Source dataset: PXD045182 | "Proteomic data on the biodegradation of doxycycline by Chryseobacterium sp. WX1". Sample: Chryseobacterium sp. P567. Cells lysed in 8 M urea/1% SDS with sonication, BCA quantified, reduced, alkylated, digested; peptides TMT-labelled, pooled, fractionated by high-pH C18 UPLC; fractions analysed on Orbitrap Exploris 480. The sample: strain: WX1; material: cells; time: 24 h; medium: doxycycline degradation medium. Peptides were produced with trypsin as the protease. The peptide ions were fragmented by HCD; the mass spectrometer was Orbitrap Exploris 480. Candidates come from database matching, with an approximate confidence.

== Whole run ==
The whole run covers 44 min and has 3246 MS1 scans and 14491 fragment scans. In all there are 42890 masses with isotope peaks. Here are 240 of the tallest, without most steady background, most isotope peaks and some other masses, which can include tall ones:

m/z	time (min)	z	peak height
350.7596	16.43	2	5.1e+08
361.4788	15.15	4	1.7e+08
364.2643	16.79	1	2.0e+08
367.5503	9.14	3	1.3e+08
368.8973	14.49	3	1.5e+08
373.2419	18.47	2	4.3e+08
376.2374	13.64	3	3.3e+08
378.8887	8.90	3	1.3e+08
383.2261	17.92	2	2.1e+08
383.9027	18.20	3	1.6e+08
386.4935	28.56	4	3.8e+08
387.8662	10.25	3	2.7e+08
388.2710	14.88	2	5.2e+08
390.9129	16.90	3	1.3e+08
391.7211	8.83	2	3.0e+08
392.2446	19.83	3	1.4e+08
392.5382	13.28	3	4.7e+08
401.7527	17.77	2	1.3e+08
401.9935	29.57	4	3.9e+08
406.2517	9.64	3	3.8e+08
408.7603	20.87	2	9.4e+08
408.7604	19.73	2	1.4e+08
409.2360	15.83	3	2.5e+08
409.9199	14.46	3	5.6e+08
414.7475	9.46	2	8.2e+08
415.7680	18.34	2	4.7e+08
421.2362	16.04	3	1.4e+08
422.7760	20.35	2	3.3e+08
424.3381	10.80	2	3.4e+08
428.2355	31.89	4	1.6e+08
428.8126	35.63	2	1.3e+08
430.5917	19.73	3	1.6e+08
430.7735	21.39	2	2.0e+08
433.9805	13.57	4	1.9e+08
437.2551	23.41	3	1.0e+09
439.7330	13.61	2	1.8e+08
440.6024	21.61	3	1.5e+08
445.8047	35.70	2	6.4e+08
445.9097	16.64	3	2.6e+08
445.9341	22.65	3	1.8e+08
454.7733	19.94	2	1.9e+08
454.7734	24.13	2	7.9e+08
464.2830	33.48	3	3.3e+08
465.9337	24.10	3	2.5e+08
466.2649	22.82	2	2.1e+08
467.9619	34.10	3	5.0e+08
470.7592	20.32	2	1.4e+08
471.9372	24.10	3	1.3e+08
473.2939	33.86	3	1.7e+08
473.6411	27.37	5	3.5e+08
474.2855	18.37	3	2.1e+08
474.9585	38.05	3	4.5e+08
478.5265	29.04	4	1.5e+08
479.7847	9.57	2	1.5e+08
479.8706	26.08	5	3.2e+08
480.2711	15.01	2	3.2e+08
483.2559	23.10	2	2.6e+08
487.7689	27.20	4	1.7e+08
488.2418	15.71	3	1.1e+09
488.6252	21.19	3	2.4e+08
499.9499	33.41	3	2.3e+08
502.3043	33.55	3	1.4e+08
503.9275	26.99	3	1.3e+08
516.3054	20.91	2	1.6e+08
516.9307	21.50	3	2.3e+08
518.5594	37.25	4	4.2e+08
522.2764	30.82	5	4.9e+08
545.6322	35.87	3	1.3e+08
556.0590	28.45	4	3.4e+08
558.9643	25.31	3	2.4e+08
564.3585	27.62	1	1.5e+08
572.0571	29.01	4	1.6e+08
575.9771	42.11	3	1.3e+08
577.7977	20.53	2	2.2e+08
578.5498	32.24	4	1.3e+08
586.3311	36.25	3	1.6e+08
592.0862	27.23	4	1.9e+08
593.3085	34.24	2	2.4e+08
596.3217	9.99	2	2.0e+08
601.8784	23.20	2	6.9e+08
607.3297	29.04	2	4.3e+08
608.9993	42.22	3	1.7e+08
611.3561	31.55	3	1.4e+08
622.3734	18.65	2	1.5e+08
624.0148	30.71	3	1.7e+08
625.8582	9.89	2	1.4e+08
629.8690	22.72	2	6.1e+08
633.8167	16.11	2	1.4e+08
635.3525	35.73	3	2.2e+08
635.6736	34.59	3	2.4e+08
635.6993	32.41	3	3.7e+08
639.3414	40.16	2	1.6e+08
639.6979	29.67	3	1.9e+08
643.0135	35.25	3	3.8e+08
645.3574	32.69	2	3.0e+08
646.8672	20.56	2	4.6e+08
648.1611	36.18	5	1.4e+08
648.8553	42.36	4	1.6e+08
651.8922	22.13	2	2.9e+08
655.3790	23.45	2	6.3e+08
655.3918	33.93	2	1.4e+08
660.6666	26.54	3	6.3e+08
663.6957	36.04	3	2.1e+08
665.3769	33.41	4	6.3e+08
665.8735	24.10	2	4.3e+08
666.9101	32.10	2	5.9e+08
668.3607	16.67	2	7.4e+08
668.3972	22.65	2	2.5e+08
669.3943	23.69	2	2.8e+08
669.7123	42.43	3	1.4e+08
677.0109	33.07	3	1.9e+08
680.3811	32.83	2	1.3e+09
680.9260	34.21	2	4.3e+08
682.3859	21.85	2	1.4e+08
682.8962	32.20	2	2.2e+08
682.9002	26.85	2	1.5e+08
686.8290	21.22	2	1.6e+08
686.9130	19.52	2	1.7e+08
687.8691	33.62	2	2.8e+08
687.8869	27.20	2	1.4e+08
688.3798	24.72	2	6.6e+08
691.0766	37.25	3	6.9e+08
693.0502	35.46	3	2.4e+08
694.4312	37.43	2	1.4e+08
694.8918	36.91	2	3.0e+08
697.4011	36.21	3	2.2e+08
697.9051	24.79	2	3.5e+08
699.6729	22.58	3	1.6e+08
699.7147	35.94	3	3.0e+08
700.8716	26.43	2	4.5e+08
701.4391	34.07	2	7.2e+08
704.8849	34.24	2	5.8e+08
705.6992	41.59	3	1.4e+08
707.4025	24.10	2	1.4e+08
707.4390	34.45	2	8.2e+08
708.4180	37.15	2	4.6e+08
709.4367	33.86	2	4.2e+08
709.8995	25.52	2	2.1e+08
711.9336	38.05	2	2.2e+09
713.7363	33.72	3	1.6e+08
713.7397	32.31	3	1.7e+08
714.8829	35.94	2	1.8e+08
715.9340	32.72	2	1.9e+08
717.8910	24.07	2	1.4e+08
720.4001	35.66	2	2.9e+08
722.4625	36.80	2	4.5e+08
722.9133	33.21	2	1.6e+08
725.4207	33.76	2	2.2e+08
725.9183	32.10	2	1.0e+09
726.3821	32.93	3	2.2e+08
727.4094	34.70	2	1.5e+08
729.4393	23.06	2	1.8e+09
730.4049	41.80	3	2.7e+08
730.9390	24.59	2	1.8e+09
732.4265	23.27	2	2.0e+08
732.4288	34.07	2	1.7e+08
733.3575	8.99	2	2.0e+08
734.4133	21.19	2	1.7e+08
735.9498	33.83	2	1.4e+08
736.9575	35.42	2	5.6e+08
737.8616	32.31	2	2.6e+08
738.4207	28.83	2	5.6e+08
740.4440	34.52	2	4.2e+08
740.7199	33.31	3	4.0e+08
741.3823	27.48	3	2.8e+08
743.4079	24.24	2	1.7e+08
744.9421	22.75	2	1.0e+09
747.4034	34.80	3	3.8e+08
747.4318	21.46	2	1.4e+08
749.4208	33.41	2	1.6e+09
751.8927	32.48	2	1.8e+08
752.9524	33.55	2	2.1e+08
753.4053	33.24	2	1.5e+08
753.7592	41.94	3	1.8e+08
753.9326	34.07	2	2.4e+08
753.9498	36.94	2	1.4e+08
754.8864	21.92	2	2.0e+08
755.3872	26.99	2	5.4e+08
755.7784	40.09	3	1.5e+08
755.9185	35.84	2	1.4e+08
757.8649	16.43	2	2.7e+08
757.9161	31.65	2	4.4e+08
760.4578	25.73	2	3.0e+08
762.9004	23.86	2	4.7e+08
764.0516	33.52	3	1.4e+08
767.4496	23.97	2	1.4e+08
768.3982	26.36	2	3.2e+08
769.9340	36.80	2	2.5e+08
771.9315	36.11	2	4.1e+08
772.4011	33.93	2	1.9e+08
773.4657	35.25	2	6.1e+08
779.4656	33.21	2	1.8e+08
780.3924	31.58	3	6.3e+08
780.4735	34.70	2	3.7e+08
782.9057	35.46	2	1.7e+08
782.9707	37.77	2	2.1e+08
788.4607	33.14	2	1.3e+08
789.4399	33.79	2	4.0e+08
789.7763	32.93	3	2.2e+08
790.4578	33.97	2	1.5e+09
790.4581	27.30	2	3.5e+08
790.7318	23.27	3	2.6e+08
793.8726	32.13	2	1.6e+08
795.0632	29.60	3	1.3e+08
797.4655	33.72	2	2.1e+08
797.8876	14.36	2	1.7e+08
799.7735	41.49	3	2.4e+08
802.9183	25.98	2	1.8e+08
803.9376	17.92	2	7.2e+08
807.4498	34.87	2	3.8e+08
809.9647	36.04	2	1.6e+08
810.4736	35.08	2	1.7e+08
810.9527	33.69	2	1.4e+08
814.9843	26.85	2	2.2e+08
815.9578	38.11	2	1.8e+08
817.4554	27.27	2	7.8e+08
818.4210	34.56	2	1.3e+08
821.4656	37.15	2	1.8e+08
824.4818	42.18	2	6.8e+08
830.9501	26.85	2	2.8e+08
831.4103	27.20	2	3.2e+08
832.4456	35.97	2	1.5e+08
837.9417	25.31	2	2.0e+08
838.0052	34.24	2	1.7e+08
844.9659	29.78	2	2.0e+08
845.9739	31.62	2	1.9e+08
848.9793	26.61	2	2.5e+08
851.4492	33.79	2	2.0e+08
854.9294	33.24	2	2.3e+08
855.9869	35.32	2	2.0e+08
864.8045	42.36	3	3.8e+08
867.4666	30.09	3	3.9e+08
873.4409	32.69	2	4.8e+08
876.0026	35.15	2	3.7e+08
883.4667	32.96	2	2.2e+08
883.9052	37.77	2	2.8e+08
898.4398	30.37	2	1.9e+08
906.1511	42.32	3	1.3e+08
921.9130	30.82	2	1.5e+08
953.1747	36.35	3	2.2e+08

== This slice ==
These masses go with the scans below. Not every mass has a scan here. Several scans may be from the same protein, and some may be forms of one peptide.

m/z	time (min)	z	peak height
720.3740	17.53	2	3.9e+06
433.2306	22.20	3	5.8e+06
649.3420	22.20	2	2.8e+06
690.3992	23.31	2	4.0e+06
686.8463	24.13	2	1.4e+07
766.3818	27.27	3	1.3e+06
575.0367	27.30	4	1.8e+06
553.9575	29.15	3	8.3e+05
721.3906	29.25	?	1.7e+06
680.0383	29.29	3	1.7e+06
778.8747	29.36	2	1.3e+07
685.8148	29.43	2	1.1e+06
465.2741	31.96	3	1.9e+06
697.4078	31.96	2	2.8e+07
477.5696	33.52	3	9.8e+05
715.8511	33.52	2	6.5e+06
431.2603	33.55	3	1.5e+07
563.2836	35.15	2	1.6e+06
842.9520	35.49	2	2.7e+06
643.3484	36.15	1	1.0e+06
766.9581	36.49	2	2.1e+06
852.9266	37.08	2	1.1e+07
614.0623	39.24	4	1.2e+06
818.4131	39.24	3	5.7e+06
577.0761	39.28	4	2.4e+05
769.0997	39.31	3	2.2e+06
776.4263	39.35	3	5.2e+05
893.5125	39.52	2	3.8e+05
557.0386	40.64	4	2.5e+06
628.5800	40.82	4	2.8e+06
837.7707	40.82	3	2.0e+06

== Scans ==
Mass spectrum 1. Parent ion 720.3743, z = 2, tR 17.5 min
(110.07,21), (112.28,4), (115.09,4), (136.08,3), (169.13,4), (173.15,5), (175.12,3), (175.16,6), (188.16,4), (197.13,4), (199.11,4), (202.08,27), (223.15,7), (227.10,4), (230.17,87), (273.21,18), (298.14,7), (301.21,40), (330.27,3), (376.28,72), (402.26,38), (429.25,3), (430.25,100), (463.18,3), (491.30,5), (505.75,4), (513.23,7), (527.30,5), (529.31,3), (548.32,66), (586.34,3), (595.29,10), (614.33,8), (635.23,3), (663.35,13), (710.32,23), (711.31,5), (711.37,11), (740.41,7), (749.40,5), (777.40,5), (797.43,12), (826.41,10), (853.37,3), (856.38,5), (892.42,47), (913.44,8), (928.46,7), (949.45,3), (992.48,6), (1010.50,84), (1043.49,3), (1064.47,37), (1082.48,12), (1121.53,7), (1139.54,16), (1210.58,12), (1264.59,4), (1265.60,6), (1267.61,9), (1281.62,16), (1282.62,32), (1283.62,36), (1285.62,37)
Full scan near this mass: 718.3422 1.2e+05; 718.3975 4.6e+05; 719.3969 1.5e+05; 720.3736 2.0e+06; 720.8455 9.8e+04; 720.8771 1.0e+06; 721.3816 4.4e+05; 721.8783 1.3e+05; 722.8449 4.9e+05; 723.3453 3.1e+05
Top candidate: [TMT6plex]-AEPSYDGDK[TMT6plex] - 99%
Peak labels:
  136.08 imm. Y
  199.11 internal-EP-28
  227.10 internal-EP
  230.17 whole tag
  273.21 a1
  301.21 b1
  376.28 y1
  402.26 a2
  430.25 b2
  463.18 internal-PSYD
  491.30 y2
  505.75 y7(2+)
  527.30 b3
  548.32 y3
  586.34 a4
  614.33 b4
  635.23 internal-PSYDGD
  663.35 y4
  711.37 parent-18(2+)
  749.40 a5
  777.40 b5
  826.41 y5
  892.42 b6
  913.44 y6
  949.45 b7
  992.48 y7-18
  1010.50 y7
  1064.47 b8
  1121.53 y8-18
  1139.54 y8

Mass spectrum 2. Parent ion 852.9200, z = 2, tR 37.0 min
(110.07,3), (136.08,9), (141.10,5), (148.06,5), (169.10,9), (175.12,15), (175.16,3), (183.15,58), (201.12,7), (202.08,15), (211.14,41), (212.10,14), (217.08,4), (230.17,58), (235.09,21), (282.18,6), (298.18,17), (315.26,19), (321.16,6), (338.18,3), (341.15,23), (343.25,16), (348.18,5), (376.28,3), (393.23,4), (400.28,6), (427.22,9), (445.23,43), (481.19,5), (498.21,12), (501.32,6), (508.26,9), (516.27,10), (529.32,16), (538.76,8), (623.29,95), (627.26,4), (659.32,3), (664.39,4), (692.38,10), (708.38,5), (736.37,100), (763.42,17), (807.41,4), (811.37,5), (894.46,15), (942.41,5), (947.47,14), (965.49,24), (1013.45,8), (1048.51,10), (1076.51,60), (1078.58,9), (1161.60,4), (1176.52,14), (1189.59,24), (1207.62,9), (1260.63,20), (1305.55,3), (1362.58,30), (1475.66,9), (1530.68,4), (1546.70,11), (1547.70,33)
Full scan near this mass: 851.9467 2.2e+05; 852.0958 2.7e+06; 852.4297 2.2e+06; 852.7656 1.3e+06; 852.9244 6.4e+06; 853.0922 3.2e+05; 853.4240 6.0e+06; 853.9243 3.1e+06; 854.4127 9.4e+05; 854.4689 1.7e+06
Top candidate: [TMT6plex]-IGEYAMAIEC[Carbamidomethyl]YR - 99%
Peak labels:
  136.08 imm. Y
  175.12 y1
  230.17 whole tag
  315.26 a1
  321.16 y2-17
  338.18 y2
  343.25 b1
  400.28 b2
  481.19 y3-17
  498.21 y3
  501.32 a3
  529.32 b3
  627.26 y4
  664.39 a4
  692.38 b4
  763.42 b5
  811.37 y6
  894.46 b6
  942.41 y7
  965.49 b7
  1013.45 y8
  1078.58 b8
  1176.52 y9
  1207.62 b9
  1305.55 y10
  1362.58 y11

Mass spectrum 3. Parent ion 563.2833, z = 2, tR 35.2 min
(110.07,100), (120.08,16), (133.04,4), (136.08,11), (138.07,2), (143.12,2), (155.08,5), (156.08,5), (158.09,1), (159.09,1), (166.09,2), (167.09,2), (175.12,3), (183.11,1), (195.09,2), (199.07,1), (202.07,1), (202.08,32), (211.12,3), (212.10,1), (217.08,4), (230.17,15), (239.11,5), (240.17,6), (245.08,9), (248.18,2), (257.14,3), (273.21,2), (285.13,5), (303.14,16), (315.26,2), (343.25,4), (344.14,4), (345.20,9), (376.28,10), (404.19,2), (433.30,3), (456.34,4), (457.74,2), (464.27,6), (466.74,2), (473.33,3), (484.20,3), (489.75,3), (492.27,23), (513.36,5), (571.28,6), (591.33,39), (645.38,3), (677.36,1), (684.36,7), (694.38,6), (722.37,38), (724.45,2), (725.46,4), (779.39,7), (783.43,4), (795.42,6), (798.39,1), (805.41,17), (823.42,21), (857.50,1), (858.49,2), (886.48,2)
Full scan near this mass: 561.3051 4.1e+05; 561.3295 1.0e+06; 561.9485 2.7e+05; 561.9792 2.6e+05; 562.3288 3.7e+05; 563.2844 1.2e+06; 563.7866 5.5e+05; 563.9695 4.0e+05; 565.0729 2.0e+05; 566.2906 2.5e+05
Top candidate: [TMT6plex]-DFVMTHF - 98%
Peak labels:
  110.07 imm. H
  120.08 imm. F
  166.09 y1
  211.12 internal-TH-28
  230.17 whole tag
  239.11 internal-TH
  285.13 y2-18
  303.14 y2
  345.20 b1
  404.19 y3
  464.27 a2
  492.27 b2
  591.33 b3
  694.38 a4
  722.37 b4
  795.42 a5
  805.41 b5-18
  823.42 b5

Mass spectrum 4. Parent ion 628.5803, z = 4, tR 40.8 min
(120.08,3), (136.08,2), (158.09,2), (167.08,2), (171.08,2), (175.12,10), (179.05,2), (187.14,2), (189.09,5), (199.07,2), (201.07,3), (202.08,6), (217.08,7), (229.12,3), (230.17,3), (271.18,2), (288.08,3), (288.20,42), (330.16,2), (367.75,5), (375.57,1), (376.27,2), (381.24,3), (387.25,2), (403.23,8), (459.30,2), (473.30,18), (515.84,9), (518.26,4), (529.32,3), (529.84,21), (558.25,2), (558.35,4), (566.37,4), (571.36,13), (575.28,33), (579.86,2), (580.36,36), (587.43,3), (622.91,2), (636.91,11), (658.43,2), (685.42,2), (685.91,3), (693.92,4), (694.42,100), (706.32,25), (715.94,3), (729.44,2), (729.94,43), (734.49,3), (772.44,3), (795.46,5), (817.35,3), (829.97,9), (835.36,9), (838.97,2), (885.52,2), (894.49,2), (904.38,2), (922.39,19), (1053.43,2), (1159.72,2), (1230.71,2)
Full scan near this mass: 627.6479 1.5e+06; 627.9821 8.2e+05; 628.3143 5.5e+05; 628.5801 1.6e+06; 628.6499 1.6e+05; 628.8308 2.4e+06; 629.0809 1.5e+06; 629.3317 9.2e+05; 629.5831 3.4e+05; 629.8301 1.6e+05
Top candidate: [TMT6plex]-K[TMT6plex]FPNLTIDAMSEMGDDLR - 99%
Peak labels:
  120.08 imm. F
  158.09 y1-17
  175.12 y1
  189.09 internal-SE-28
  199.07 internal-SE-18
  217.08 internal-SE
  229.12 internal-ID
  230.17 whole tag
  271.18 y2-17
  288.08 internal-GDD
  288.20 y2
  330.16 internal-TID
  367.75 b2(2+)
  403.23 y3
  473.30 b4(2+)
  518.26 y4
  529.84 b5(2+)
  558.25 y5-17
  571.36 b6-18(2+)
  575.28 y5
  580.36 b6(2+)
  587.43 b1
  636.91 b7(2+)
  685.42 b8-18(2+)
  685.91 b8-17(2+)
  694.42 b8(2+)
  706.32 y6
  729.94 b9(2+)
  734.49 b2
  795.46 b10(2+)
  817.35 y7-18
  829.97 b11-18(2+)
  835.36 y7
  838.97 b11(2+)
  894.49 b12-18(2+)
  904.38 y8-18
  922.39 y8
  1053.43 y9
  1159.72 b6

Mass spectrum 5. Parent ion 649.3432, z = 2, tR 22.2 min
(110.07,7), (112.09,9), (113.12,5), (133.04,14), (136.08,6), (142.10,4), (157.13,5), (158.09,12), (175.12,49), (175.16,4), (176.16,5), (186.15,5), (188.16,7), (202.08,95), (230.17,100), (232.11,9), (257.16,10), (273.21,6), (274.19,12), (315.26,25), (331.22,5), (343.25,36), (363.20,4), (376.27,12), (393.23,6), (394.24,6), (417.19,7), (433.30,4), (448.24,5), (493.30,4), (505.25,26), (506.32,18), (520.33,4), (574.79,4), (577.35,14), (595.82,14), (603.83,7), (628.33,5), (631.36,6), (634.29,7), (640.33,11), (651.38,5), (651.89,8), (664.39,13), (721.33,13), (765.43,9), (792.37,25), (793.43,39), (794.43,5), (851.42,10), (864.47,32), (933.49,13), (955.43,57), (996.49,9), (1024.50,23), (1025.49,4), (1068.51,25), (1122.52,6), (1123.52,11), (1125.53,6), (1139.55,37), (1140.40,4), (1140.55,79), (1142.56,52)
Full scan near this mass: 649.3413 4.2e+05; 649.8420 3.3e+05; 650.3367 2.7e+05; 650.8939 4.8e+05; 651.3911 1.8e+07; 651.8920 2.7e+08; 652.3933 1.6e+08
Top candidate: [TMT6plex]-LYASEAC[Carbamidomethyl]VR - 99%
Peak labels:
  112.09 imm. R-17
  133.04 imm. C(cam)
  136.08 imm. Y
  158.09 y1-17
  175.12 y1
  230.17 whole tag
  257.16 y2-17
  274.19 y2
  315.26 a1
  343.25 b1
  417.19 y3-17
  505.25 y4
  506.32 b2
  577.35 b3
  634.29 y5
  640.33 parent-18(2+)
  664.39 b4
  721.33 y6
  792.37 y7
  793.43 b5
  864.47 b6
  955.43 y8
  1024.50 b7

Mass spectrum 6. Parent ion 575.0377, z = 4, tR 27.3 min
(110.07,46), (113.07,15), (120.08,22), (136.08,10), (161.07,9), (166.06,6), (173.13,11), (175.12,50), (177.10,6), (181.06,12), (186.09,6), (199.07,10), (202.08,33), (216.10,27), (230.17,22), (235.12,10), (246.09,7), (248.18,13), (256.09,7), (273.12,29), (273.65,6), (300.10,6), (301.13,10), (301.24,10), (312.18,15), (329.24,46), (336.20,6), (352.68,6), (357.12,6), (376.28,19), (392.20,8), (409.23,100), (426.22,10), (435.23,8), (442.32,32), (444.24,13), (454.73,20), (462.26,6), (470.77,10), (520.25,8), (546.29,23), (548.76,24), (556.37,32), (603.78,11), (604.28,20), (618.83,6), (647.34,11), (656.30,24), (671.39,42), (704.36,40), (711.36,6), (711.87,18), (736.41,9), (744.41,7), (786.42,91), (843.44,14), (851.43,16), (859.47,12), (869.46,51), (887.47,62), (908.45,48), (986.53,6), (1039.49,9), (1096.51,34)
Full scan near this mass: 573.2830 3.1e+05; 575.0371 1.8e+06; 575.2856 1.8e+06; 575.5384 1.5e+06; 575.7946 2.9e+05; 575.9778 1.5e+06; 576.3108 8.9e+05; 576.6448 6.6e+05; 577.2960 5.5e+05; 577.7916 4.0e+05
Top candidate: [TMT6plex]-VLNDDTVSQGMGFGTHPHR - 99%
Peak labels:
  110.07 imm. H
  120.08 imm. F
  175.12 y1
  186.09 internal-QG
  216.10 internal-SQ
  230.17 whole tag
  235.12 internal-HP
  246.09 internal-GMG
  273.12 internal-SQG
  273.65 y4(2+)
  301.24 a1
  312.18 y2
  329.24 b1
  352.68 y6(2+)
  392.20 y3-17
  409.23 y3
  426.22 y7(2+)
  442.32 b2
  454.73 y8(2+)
  520.25 y9(2+)
  546.29 y4
  548.76 y10(2+)
  556.37 b3
  603.78 y11-18(2+)
  604.28 y11-17(2+)
  647.34 y5
  656.30 y12(2+)
  671.39 b4
  704.36 y6
  786.42 b5
  851.43 y7
  859.47 a6
  869.46 b6-18
  887.47 b6
  908.45 y8
  986.53 b7
  1039.49 y9
  1096.51 y10

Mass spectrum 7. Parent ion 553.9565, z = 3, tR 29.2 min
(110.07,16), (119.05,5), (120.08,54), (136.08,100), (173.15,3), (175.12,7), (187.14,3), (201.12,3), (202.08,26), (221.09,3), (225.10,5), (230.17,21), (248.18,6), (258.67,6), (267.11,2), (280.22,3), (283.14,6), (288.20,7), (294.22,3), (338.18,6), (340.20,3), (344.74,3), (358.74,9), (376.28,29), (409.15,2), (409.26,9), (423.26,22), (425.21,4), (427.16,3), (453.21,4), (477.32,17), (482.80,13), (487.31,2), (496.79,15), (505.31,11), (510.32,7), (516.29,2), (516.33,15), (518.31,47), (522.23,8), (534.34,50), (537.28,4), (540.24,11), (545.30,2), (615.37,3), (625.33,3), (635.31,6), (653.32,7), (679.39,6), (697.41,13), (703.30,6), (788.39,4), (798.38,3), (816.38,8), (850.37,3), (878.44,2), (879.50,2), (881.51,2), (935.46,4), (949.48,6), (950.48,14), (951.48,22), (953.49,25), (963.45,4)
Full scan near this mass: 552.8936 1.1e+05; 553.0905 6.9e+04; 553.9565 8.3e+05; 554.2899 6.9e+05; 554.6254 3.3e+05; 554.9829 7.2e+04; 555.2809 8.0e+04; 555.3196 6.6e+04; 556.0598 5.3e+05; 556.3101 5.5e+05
Top candidate: IDSHSLYFYGTK[TMT6plex] - 99%
Peak labels:
  110.07 imm. H
  120.08 imm. F
  136.08 imm. Y
  201.12 a2
  221.09 internal-YG
  225.10 internal-SH
  230.17 whole tag
  258.67 y3-18(2+)
  338.18 internal-HSL
  340.20 y4-18(2+)
  376.28 y1
  425.21 a4
  427.16 internal-DSHS
  453.21 b4
  477.32 y2
  516.33 y3-18
  522.23 b5-18
  534.34 y3
  540.24 b5
  625.33 a6
  635.31 b6-18
  653.32 b6
  679.39 y4-18
  697.41 y4
  788.39 a7
  798.38 b7-18
  816.38 b7
  935.46 a8
  963.45 b8

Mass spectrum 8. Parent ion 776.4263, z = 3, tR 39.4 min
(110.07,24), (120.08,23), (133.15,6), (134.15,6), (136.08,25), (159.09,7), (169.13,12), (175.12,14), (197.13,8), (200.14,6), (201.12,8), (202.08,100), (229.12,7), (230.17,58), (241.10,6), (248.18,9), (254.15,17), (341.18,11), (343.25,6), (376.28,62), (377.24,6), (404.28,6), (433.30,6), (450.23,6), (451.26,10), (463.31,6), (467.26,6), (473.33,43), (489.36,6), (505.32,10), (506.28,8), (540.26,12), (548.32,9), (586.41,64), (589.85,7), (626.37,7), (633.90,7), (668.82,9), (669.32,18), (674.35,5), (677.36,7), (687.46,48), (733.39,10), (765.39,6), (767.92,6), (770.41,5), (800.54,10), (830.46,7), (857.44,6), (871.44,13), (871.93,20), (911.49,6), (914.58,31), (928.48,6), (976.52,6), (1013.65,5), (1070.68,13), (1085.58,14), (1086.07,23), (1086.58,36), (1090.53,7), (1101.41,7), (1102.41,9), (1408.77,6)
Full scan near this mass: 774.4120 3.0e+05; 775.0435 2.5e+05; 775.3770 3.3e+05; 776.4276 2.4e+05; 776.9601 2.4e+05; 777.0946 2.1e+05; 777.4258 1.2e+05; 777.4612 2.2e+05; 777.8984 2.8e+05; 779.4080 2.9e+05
Top candidate: [TMT6plex]-FEYHITESQLLEIPK[TMT6plex] + a sodium ion in place of a proton (+21.982 Da) (site open) - 30%
Peak labels:
  110.07 imm. H
  120.08 imm. F
  136.08 imm. Y
  230.17 whole tag
  376.28 y1
  377.24 b1
  473.33 y2
  506.28 b2
  586.41 y3
  770.41 parent-18(3+)
  871.44 b12(2+)
  871.93 b12(2+) M+1
  911.49 y13(2+)
  976.52 b14(2+)
  1408.77 y10

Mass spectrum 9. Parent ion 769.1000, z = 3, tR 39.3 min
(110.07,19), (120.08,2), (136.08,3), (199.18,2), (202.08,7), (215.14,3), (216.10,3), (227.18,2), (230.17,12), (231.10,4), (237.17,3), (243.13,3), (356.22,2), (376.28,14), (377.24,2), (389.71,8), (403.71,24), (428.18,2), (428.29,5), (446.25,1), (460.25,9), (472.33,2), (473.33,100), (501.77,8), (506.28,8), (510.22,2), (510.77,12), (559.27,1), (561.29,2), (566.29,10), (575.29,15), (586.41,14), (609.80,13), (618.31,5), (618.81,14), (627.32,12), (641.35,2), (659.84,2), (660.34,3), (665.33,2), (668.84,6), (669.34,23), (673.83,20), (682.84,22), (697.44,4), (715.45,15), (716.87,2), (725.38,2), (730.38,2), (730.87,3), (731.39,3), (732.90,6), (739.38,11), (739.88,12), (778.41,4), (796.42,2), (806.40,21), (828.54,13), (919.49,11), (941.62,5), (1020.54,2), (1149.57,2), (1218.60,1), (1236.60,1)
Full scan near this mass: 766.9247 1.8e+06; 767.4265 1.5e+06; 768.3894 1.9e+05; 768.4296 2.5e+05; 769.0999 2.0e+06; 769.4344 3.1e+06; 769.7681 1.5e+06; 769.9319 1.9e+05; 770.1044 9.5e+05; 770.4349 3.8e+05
Top candidate: [TMT6plex]-FEYHITESQLLEIPK[TMT6plex] - 99%
Peak labels:
  110.07 imm. H
  120.08 imm. F
  136.08 imm. Y
  199.18 internal-LL-28
  215.14 internal-IT
  216.10 internal-SQ
  227.18 internal-LL
  230.17 whole tag
  231.10 internal-TE
  237.17 y2(2+)
  243.13 internal-LE
  356.22 internal-LLE
  376.28 y1
  377.24 b1
  403.71 b4(2+)
  460.25 b5(2+)
  473.33 y2
  501.77 b6-18(2+)
  506.28 b2
  510.77 b6(2+)
  566.29 b7-18(2+)
  575.29 b7(2+)
  586.41 y3
  609.80 b8-18(2+)
  618.81 b8(2+)
  641.35 a3
  669.34 b3
  673.83 b9-18(2+)
  682.84 b9(2+)
  697.44 y4-18
  715.45 y4
  730.38 b10-18(2+)
  730.87 b10-17(2+)
  739.38 b10(2+)
  739.88 b10(2+) M+1
  778.41 a4
  806.40 b4
  828.54 y5
  919.49 b5
  941.62 y6
  1020.54 b6
  1149.57 b7
  1218.60 b8-18
  1236.60 b8

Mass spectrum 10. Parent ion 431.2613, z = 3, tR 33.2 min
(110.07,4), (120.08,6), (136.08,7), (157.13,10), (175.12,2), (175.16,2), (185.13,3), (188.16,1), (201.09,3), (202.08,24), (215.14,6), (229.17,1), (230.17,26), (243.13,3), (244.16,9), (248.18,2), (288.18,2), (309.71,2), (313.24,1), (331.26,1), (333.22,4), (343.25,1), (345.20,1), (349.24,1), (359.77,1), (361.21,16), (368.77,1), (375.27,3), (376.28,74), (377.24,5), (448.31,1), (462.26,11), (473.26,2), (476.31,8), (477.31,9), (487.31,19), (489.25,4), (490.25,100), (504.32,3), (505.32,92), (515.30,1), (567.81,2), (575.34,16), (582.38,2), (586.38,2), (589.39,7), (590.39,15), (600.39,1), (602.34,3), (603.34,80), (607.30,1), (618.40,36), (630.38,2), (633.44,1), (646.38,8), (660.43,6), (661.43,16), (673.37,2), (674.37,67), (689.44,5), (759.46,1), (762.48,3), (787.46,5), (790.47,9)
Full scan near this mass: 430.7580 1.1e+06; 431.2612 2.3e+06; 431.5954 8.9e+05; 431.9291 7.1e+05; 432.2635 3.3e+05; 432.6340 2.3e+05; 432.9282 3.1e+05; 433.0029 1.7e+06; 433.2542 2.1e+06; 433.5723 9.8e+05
Top candidate: [TMT6plex]-MELALEK[TMT6plex] - 90%
Peak labels:
  157.13 internal-LA-28
  185.13 internal-LA
  215.14 internal-EL-28
  230.17 whole tag
  243.13 internal-EL
  244.16 y2-18(2+)
  309.71 y3(2+)
  333.22 a1
  361.21 b1
  376.28 y1
  462.26 a2
  487.31 y2-18
  490.25 b2
  505.32 y2
  575.34 a3
  600.39 y3-18
  603.34 b3
  618.40 y3
  646.38 a4
  674.37 b4
  689.44 y4
  759.46 a5
  787.46 b5

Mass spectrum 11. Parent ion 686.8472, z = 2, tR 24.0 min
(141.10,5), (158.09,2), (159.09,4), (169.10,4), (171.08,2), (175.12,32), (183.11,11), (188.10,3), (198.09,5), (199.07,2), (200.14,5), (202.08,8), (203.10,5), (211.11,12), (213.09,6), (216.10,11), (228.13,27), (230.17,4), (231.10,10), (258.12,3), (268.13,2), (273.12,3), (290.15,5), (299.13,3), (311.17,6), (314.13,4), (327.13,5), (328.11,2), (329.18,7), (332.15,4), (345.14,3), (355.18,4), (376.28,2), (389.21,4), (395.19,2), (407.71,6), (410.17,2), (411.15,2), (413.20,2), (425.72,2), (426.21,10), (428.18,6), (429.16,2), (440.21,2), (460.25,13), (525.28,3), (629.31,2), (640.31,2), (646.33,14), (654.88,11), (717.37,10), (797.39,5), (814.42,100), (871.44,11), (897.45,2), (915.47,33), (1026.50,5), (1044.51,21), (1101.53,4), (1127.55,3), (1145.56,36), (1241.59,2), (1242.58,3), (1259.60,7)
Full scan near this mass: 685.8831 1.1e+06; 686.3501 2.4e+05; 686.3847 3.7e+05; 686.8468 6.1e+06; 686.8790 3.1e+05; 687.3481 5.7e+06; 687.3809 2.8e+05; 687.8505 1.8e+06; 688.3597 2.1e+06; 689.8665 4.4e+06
Top candidate: INTETPAWAVDR - 99%
Peak labels:
  141.10 internal-PA-28
  158.09 y1-17
  159.09 imm. W
  169.10 internal-PA
  175.12 y1
  188.10 internal-NT-28
  198.09 internal-NT-18
  200.14 a2
  203.10 internal-TE-28
  211.11 b2-17
  213.09 internal-TE-18
  216.10 internal-NT
  228.13 b2
  231.10 internal-TE
  258.12 internal-AW
  273.12 y2-17
  290.15 y2
  311.17 b3-18
  314.13 internal-TET-18
  327.13 internal-NTE-18
  329.18 b3
  332.15 internal-TET
  345.14 internal-NTE
  355.18 internal-PAW
  389.21 y3
  407.71 y7(2+)
  426.21 internal-PAWA
  440.21 b4-18
  460.25 y4
  525.28 internal-PAWAV
  629.31 y5-17
  640.31 internal-PAWAVD
  646.33 y5
  717.37 y6
  797.39 y7-17
  814.42 y7
  897.45 y8-18
  915.47 y8
  1026.50 y9-18
  1044.51 y9
  1127.55 y10-18
  1145.56 y10
  1241.59 y11-18
  1242.58 y11-17
  1259.60 y11

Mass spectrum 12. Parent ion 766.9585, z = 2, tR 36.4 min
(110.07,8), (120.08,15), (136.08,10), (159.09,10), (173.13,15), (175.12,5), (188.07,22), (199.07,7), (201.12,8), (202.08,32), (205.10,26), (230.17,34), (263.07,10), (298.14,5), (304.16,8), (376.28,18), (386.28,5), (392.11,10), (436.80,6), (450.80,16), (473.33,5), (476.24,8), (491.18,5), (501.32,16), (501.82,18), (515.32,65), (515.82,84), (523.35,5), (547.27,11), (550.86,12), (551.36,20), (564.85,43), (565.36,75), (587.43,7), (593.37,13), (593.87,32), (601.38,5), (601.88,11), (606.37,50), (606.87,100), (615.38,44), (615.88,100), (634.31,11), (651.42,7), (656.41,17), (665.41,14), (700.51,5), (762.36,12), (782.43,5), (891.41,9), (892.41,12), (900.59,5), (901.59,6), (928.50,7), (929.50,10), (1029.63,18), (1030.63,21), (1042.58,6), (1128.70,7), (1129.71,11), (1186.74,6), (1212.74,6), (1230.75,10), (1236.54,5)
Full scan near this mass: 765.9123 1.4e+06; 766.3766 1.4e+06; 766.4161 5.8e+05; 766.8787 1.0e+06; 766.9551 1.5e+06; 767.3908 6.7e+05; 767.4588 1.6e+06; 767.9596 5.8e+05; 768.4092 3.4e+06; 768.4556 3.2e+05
Top candidate: [TMT6plex]-K[TMT6plex]LAEEVTVW - 99%
Peak labels:
  159.09 imm. W
  205.10 y1
  230.17 whole tag
  304.16 y2
  450.80 b4(2+)
  515.32 b5(2+)
  515.82 b5(2+) M+1
  564.85 b6(2+)
  587.43 b1
  606.37 b7-18(2+)
  615.38 b7(2+)
  700.51 b2
  762.36 y6
  900.59 b4
  1029.63 b5
  1030.63 b5 M+1
  1128.70 b6

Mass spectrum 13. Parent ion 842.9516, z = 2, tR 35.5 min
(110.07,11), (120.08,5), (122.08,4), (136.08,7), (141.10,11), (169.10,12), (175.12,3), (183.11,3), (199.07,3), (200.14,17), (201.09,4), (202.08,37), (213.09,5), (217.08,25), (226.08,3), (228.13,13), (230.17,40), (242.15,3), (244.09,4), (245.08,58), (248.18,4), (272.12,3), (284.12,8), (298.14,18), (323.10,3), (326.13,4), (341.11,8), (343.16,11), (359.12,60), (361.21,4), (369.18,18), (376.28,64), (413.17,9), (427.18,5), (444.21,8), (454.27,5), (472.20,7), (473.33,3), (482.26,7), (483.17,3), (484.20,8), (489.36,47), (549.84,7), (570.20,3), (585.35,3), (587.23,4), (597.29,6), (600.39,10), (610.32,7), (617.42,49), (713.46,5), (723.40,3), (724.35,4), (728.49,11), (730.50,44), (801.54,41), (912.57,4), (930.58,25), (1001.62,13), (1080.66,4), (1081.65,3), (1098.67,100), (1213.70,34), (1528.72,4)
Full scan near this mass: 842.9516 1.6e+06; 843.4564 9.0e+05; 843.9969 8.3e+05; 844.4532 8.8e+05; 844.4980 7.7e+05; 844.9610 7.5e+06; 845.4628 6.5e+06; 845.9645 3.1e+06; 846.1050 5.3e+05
Top candidate: DENIDPAEALQLK[TMT6plex] - 99%
Peak labels:
  141.10 internal-PA-28
  169.10 internal-PA
  200.14 internal-NI-28
  201.09 internal-AE
  213.09 internal-DP
  217.08 a2
  226.08 internal-EN-18
  228.13 internal-NI
  230.17 whole tag
  242.15 internal-LQ
  244.09 internal-EN
  245.08 b2
  272.12 internal-AEA
  284.12 internal-DPA
  298.14 internal-PAE
  341.11 b3-18
  343.16 internal-NID
  359.12 b3
  369.18 internal-PAEA
  376.28 y1
  413.17 internal-DPAE
  444.21 a4
  472.20 b4
  482.26 internal-PAEAL
  489.36 y2
  549.84 y8(2+)
  570.20 b5-17
  587.23 b5
  600.39 y3-17
  610.32 internal-PAEALQ
  617.42 y3
  730.50 y4
  801.54 y5
  912.57 y6-18
  930.58 y6
  1001.62 y7
  1080.66 y8-18
  1081.65 y8-17
  1098.67 y8
  1213.70 y9

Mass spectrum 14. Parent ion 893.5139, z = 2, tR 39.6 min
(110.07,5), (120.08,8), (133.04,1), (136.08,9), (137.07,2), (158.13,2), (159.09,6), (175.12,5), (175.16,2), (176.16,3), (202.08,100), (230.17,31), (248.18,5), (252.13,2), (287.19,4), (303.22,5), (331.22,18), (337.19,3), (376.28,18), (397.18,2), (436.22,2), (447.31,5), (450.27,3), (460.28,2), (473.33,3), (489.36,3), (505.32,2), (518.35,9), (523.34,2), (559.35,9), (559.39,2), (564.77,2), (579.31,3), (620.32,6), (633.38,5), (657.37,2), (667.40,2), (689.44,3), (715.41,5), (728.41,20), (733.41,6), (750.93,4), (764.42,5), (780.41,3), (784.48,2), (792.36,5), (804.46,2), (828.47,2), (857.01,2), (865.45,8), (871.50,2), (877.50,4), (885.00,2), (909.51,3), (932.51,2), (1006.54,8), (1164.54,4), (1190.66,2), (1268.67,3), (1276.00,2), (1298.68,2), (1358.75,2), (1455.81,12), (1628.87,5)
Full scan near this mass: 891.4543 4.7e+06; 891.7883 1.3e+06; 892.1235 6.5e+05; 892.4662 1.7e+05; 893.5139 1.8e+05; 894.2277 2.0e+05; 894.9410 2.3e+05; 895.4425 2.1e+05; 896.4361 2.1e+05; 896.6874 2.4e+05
Top candidate: [TMT6plex]-TPPAAIQ[Deamidated]LMDAAK[TMT6plex] - 99%
Peak labels:
  230.17 whole tag
  303.22 a1
  331.22 b1
  337.19 internal-PPAA
  376.28 y1
  447.31 y2
  450.27 internal-PPAAI
  518.35 y3
  579.31 internal-PPAAIQ[Deamidated]
  633.38 y4
  667.40 b5
  728.41 y12(2+)
  764.42 y5
  877.50 y6
  885.00 parent-17(2+)
  909.51 b7
  1006.54 y7
  1190.66 y9
  1268.67 b10
  1358.75 y11
  1455.81 y12

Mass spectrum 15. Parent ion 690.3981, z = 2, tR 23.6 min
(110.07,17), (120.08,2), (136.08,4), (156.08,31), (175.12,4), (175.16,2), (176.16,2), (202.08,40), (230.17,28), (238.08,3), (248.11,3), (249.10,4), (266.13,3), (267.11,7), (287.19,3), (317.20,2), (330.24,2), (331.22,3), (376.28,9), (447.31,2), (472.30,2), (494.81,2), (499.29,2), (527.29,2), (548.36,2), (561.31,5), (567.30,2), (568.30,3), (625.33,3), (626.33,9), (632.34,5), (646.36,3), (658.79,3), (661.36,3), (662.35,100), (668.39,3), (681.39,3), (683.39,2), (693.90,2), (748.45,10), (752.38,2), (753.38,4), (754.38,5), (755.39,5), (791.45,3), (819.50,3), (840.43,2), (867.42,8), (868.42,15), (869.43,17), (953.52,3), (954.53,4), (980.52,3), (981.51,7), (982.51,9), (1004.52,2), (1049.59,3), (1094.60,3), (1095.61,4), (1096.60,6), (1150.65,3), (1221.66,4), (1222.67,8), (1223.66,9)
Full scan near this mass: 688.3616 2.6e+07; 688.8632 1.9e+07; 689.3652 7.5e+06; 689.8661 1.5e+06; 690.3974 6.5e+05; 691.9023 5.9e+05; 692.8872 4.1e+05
Top candidate: [TMT6plex]-TTEAPGAFK[TMT6plex] - 35%
Peak labels:
  120.08 imm. F
  230.17 whole tag
  331.22 b1
  376.28 y1
  561.31 b3
  632.34 b4
  681.39 parent-18(2+)
  748.45 y5
  819.50 y6
  1004.52 b8
  1049.59 y8

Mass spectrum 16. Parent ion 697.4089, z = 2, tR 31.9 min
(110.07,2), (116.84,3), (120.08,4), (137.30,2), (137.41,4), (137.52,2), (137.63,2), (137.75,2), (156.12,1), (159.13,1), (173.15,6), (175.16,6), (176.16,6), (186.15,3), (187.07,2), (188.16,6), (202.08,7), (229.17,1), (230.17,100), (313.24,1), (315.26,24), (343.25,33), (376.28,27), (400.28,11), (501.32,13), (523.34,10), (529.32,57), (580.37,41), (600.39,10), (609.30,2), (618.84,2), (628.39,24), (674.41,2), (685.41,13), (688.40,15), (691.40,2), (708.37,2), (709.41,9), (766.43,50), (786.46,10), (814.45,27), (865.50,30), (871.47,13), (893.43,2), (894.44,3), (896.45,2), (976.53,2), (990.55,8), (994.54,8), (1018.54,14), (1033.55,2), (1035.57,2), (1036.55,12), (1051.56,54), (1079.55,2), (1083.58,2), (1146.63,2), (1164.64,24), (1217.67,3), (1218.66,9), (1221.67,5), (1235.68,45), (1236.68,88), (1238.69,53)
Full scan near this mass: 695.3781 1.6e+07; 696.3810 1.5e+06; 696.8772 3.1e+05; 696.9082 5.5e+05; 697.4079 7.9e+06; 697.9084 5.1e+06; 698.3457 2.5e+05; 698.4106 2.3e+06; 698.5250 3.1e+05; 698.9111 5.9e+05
Top candidate: [TMT6plex]-LGEVGEGFK[TMT6plex] - 99%
Peak labels:
  120.08 imm. F
  187.07 internal-GE
  230.17 whole tag
  315.26 a1
  343.25 b1
  376.28 y1
  400.28 b2
  501.32 a3
  523.34 y2
  529.32 b3
  580.37 y3
  600.39 a4
  628.39 b4
  685.41 b5
  688.40 parent-18(2+)
  691.40 y4-18
  709.41 y4
  766.43 y5
  786.46 a6
  814.45 b6
  865.50 y6
  871.47 b7
  976.53 y7-18
  990.55 a8
  994.54 y7
  1018.54 b8
  1033.55 y8-18
  1051.56 y8

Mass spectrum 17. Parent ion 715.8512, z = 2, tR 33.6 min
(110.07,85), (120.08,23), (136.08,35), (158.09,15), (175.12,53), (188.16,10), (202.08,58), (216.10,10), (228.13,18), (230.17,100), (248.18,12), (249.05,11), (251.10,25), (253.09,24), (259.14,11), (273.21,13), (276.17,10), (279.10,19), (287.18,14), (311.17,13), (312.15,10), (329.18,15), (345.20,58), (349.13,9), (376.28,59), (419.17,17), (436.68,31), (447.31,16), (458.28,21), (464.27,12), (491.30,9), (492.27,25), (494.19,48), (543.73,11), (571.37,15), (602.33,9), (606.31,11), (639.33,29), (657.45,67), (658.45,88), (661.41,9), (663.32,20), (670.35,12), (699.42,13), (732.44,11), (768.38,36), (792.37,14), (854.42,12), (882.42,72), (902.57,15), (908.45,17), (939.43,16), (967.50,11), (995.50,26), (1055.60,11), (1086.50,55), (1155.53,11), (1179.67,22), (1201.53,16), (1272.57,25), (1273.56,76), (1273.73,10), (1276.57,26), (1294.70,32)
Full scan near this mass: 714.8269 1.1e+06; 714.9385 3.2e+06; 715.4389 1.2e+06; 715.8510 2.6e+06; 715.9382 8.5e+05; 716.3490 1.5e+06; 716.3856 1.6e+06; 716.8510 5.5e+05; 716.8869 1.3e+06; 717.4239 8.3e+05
Top candidate: [TMT6plex]-DFFENIC[Carbamidomethyl]TR - 99%
Peak labels:
  120.08 imm. F
  158.09 y1-17
  175.12 y1
  230.17 whole tag
  259.14 y2-17
  276.17 y2
  345.20 b1
  419.17 y3-17
  464.27 a2
  492.27 b2
  639.33 b3
  663.32 y5
  768.38 b4
  792.37 y6
  854.42 a5
  882.42 b5
  939.43 y7
  967.50 a6
  995.50 b6
  1086.50 y8
  1155.53 b7

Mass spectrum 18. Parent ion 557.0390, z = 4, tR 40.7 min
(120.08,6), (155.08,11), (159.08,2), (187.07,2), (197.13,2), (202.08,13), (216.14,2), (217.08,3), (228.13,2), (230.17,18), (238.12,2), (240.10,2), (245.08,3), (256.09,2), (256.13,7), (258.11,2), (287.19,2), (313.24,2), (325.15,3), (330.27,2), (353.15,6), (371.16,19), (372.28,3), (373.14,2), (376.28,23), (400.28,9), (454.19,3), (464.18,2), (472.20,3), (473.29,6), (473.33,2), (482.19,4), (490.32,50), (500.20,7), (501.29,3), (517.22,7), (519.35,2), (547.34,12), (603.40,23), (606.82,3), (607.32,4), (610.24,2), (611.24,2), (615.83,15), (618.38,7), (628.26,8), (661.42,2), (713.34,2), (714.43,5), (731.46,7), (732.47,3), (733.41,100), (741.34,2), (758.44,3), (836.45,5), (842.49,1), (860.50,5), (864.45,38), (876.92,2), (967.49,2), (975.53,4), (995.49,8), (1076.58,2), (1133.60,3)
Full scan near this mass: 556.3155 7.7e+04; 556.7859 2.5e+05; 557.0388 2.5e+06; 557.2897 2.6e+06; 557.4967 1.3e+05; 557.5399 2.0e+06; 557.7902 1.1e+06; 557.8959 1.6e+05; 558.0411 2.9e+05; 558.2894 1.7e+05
Top candidate: [TMT6plex]-GLFADMMPGTDEQLNK[TMT6plex] - 99%
Peak labels:
  120.08 imm. F
  155.08 internal-PG
  159.08 internal-GT
  187.07 internal-AD
  217.08 internal-TD
  228.13 internal-LN
  230.17 whole tag
  238.12 internal-PGT-18
  240.10 internal-EQ-18
  245.08 internal-DE
  256.13 internal-PGT
  258.11 internal-EQ
  287.19 b1
  371.16 internal-PGTD
  372.28 a2
  373.14 internal-DEQ
  376.28 y1
  400.28 b2
  473.29 y2-17
  490.32 y2
  500.20 internal-PGTDE
  519.35 a3
  547.34 b3
  603.40 y3
  606.82 y9-18(2+)
  607.32 y9-17(2+)
  615.83 y9(2+)
  618.38 b4
  628.26 internal-PGTDEQ
  714.43 y4-17
  731.46 y4
  733.41 b5
  836.45 a6
  842.49 y5-18
  860.50 y5
  864.45 b6
  967.49 a7
  975.53 y6
  995.49 b7
  1076.58 y7
  1133.60 y8

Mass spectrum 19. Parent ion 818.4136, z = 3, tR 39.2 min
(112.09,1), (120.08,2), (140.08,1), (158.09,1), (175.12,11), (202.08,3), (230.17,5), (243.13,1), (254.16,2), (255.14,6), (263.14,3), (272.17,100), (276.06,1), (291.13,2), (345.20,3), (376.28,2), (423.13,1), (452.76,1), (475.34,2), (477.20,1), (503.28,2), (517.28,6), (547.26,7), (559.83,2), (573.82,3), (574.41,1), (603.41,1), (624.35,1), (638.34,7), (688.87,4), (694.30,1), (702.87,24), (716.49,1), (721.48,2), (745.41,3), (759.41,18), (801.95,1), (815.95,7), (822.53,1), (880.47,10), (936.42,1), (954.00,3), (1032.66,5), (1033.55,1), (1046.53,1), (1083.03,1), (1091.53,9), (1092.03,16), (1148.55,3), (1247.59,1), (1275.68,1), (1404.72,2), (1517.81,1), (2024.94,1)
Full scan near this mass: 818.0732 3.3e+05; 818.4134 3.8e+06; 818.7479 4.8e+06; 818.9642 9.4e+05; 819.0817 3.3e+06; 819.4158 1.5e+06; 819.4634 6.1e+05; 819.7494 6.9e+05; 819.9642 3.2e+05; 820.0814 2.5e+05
Top candidate: [TMT6plex]-DSDK[TMT6plex]EIEEIIEFC[Carbamidomethyl]DPR - 99%
Peak labels:
  112.09 imm. R-17
  120.08 imm. F
  158.09 y1-17
  175.12 y1
  230.17 whole tag
  243.13 internal-EI
  254.16 y2-18
  255.14 y2-17
  272.17 y2
  276.06 internal-C[Carbamidomethyl]D
  345.20 b1
  423.13 internal-FC[Carbamidomethyl]D
  452.76 b4(2+)
  503.28 internal-IIEF
  517.28 b5(2+)
  547.26 b3
  573.82 b6(2+)
  638.34 b7(2+)
  694.30 y5
  702.87 b8(2+)
  759.41 b9(2+)
  815.95 b10(2+)
  880.47 b11(2+)
  936.42 y7
  954.00 b12(2+)
  1033.55 b5
  1083.03 b14-17(2+)
  1091.53 b14(2+)
  1092.03 b14(2+) M+1
  1275.68 b7
  1404.72 b8
  1517.81 b9

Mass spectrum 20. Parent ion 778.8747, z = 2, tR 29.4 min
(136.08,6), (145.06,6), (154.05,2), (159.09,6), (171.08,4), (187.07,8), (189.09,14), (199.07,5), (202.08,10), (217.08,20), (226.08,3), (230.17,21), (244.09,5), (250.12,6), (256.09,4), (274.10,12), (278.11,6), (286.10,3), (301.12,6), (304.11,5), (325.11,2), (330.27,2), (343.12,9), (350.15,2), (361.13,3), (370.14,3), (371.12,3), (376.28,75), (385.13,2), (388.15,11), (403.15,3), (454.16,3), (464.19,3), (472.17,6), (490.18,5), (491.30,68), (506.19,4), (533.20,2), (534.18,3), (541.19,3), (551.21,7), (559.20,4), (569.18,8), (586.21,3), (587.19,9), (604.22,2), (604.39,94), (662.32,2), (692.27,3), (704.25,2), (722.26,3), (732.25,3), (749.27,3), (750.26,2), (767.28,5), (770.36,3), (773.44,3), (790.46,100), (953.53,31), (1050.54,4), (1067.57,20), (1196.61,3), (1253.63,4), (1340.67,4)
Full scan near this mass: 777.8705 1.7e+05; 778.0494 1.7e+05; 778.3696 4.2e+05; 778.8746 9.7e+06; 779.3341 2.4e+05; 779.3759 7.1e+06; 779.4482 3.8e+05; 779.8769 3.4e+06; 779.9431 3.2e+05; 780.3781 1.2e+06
Top candidate: SESGENYWLDK[TMT6plex] - 99%
Peak labels:
  136.08 imm. Y
  145.06 internal-SG
  159.09 imm. W
  187.07 internal-GE
  189.09 a2
  199.07 b2-18
  217.08 b2
  226.08 internal-EN-18
  230.17 whole tag
  244.09 internal-EN
  250.12 internal-NY-28
  256.09 internal-ESG-18
  274.10 internal-ESG
  278.11 internal-NY
  286.10 b3-18
  301.12 internal-GEN
  304.11 b3
  343.12 b4-18
  350.15 internal-YW
  361.13 b4
  376.28 y1
  388.15 internal-SGEN
  403.15 internal-ESGE
  472.17 b5-18
  490.18 b5
  491.30 y2
  586.21 b6-18
  587.19 b6-17
  604.22 b6
  604.39 y3
  662.32 y9-17(2+)
  749.27 b7-18
  750.26 b7-17
  767.28 b7
  770.36 parent-17(2+)
  773.44 y4-17
  790.46 y4
  953.53 y5
  1050.54 y6-17
  1067.57 y6
  1196.61 y7
  1253.63 y8
  1340.67 y9

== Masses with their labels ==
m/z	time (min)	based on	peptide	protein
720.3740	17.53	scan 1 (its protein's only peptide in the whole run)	[TMT6plex]-AEPSYDGDK[TMT6plex]	PQQ-dependent sugar dehydrogenase (A0AAD0YXE6) (rests on one peptide)
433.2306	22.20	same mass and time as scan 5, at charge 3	[TMT6plex]-LYASEAC[Carbamidomethyl]VR	Cyclohexane-1-carbonyl-CoA dehydrogenase (A0A3G5Z578)
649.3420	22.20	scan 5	[TMT6plex]-LYASEAC[Carbamidomethyl]VR	Cyclohexane-1-carbonyl-CoA dehydrogenase (A0A3G5Z578)
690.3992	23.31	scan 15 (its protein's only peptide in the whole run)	[TMT6plex]-TTEAPGAFK[TMT6plex] (only a guess)	T9SS type A sorting domain-containing protein (A0A411DPX4), if the peptide is right (rests on one peptide)
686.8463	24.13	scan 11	INTETPAWAVDR	DUF4254 domain-containing protein (A0A411DSK4)
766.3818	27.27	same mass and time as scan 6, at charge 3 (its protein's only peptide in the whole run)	[TMT6plex]-VLNDDTVSQGMGFGTHPHR	Pirin family protein (A0A411DLZ6) (rests on one peptide)
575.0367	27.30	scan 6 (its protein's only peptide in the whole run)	[TMT6plex]-VLNDDTVSQGMGFGTHPHR	Pirin family protein (A0A411DLZ6) (rests on one peptide)
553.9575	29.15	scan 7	IDSHSLYFYGTK[TMT6plex]	Ferric uptake regulation protein (A0A4U8VKR4)
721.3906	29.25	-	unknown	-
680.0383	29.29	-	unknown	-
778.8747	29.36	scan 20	SESGENYWLDK[TMT6plex]	tyrS
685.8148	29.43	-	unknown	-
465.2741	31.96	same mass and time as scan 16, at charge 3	[TMT6plex]-LGEVGEGFK[TMT6plex]	Cyclohexane-1-carbonyl-CoA dehydrogenase (A0A3G5Z578)
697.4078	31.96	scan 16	[TMT6plex]-LGEVGEGFK[TMT6plex]	Cyclohexane-1-carbonyl-CoA dehydrogenase (A0A3G5Z578)
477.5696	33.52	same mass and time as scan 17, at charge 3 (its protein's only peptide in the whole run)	[TMT6plex]-DFFENIC[Carbamidomethyl]TR	ydiU (rests on one peptide)
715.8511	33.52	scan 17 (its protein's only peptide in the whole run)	[TMT6plex]-DFFENIC[Carbamidomethyl]TR	ydiU (rests on one peptide)
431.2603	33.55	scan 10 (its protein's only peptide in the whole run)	[TMT6plex]-MELALEK[TMT6plex]	Peptidase M15A C-terminal domain-containing protein (A0A0N0IU45) (rests on one peptide)
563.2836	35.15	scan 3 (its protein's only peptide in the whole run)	[TMT6plex]-DFVMTHF	Trehalase (A0A411DK96) (rests on one peptide)
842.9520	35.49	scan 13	DENIDPAEALQLK[TMT6plex]	DUF4254 domain-containing protein (A0A411DSK4)
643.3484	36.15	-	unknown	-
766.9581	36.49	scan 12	[TMT6plex]-K[TMT6plex]LAEEVTVW	tyrS
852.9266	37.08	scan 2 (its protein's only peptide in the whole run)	[TMT6plex]-IGEYAMAIEC[Carbamidomethyl]YR	Tetratricopeptide repeat protein (A0A411DST0) (rests on one peptide)
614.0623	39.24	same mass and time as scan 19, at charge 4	[TMT6plex]-DSDK[TMT6plex]EIEEIIEFC[Carbamidomethyl]DPR	Ferric uptake regulation protein (A0A4U8VKR4)
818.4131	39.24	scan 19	[TMT6plex]-DSDK[TMT6plex]EIEEIIEFC[Carbamidomethyl]DPR	Ferric uptake regulation protein (A0A4U8VKR4)
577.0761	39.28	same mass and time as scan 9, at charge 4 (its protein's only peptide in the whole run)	[TMT6plex]-FEYHITESQLLEIPK[TMT6plex]	aceB (rests on one peptide)
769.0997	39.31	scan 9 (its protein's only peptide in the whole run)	[TMT6plex]-FEYHITESQLLEIPK[TMT6plex]	aceB (rests on one peptide)
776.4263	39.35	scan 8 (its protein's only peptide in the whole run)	[TMT6plex]-FEYHITESQLLEIPK[TMT6plex] with a sodium ion in place of a proton (+21.982 Da) (unlocalised) (only a guess)	aceB, if the peptide is right (rests on one peptide)
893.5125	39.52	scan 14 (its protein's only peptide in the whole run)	[TMT6plex]-TPPAAIQ[Deamidated]LMDAAK[TMT6plex]	rplK (rests on one peptide)
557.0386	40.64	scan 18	[TMT6plex]-GLFADMMPGTDEQLNK[TMT6plex]	tyrS
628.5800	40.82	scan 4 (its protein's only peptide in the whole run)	[TMT6plex]-K[TMT6plex]FPNLTIDAMSEMGDDLR	Thioredoxin peroxidase (A0A1Z3VZB8) (rests on one peptide)
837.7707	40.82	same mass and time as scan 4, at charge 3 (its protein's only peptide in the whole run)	[TMT6plex]-K[TMT6plex]FPNLTIDAMSEMGDDLR	Thioredoxin peroxidase (A0A1Z3VZB8) (rests on one peptide)

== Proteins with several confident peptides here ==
- Scans 5 and 16: 2 peptides of Cyclohexane-1-carbonyl-CoA dehydrogenase (EG352_02810, A0A3G5Z578, Chryseobacterium indologenes). These scans cover residues 225-233 and 321-329 of its 379 residues.
- Scans 7 and 19: 2 peptides of Ferric uptake regulation protein (EG352_10795, A0A4U8VKR4, Chryseobacterium indologenes). These scans cover residues 113-128 and 144-155 of its 157 residues.
- Scans 11 and 13: 2 peptides of DUF4254 domain-containing protein (EU348_19860, A0A411DSK4, Chryseobacterium indologenes). These scans cover residues 60-72 and 108-119 of its 204 residues.
- Scans 12, 18 and 20: 3 peptides of Tyrosine--tRNA ligase (tyrS, A0A1Z3VXB2, Chryseobacterium indologenes). These scans cover residues 12-27, 238-248 and 302-310 of its 431 residues.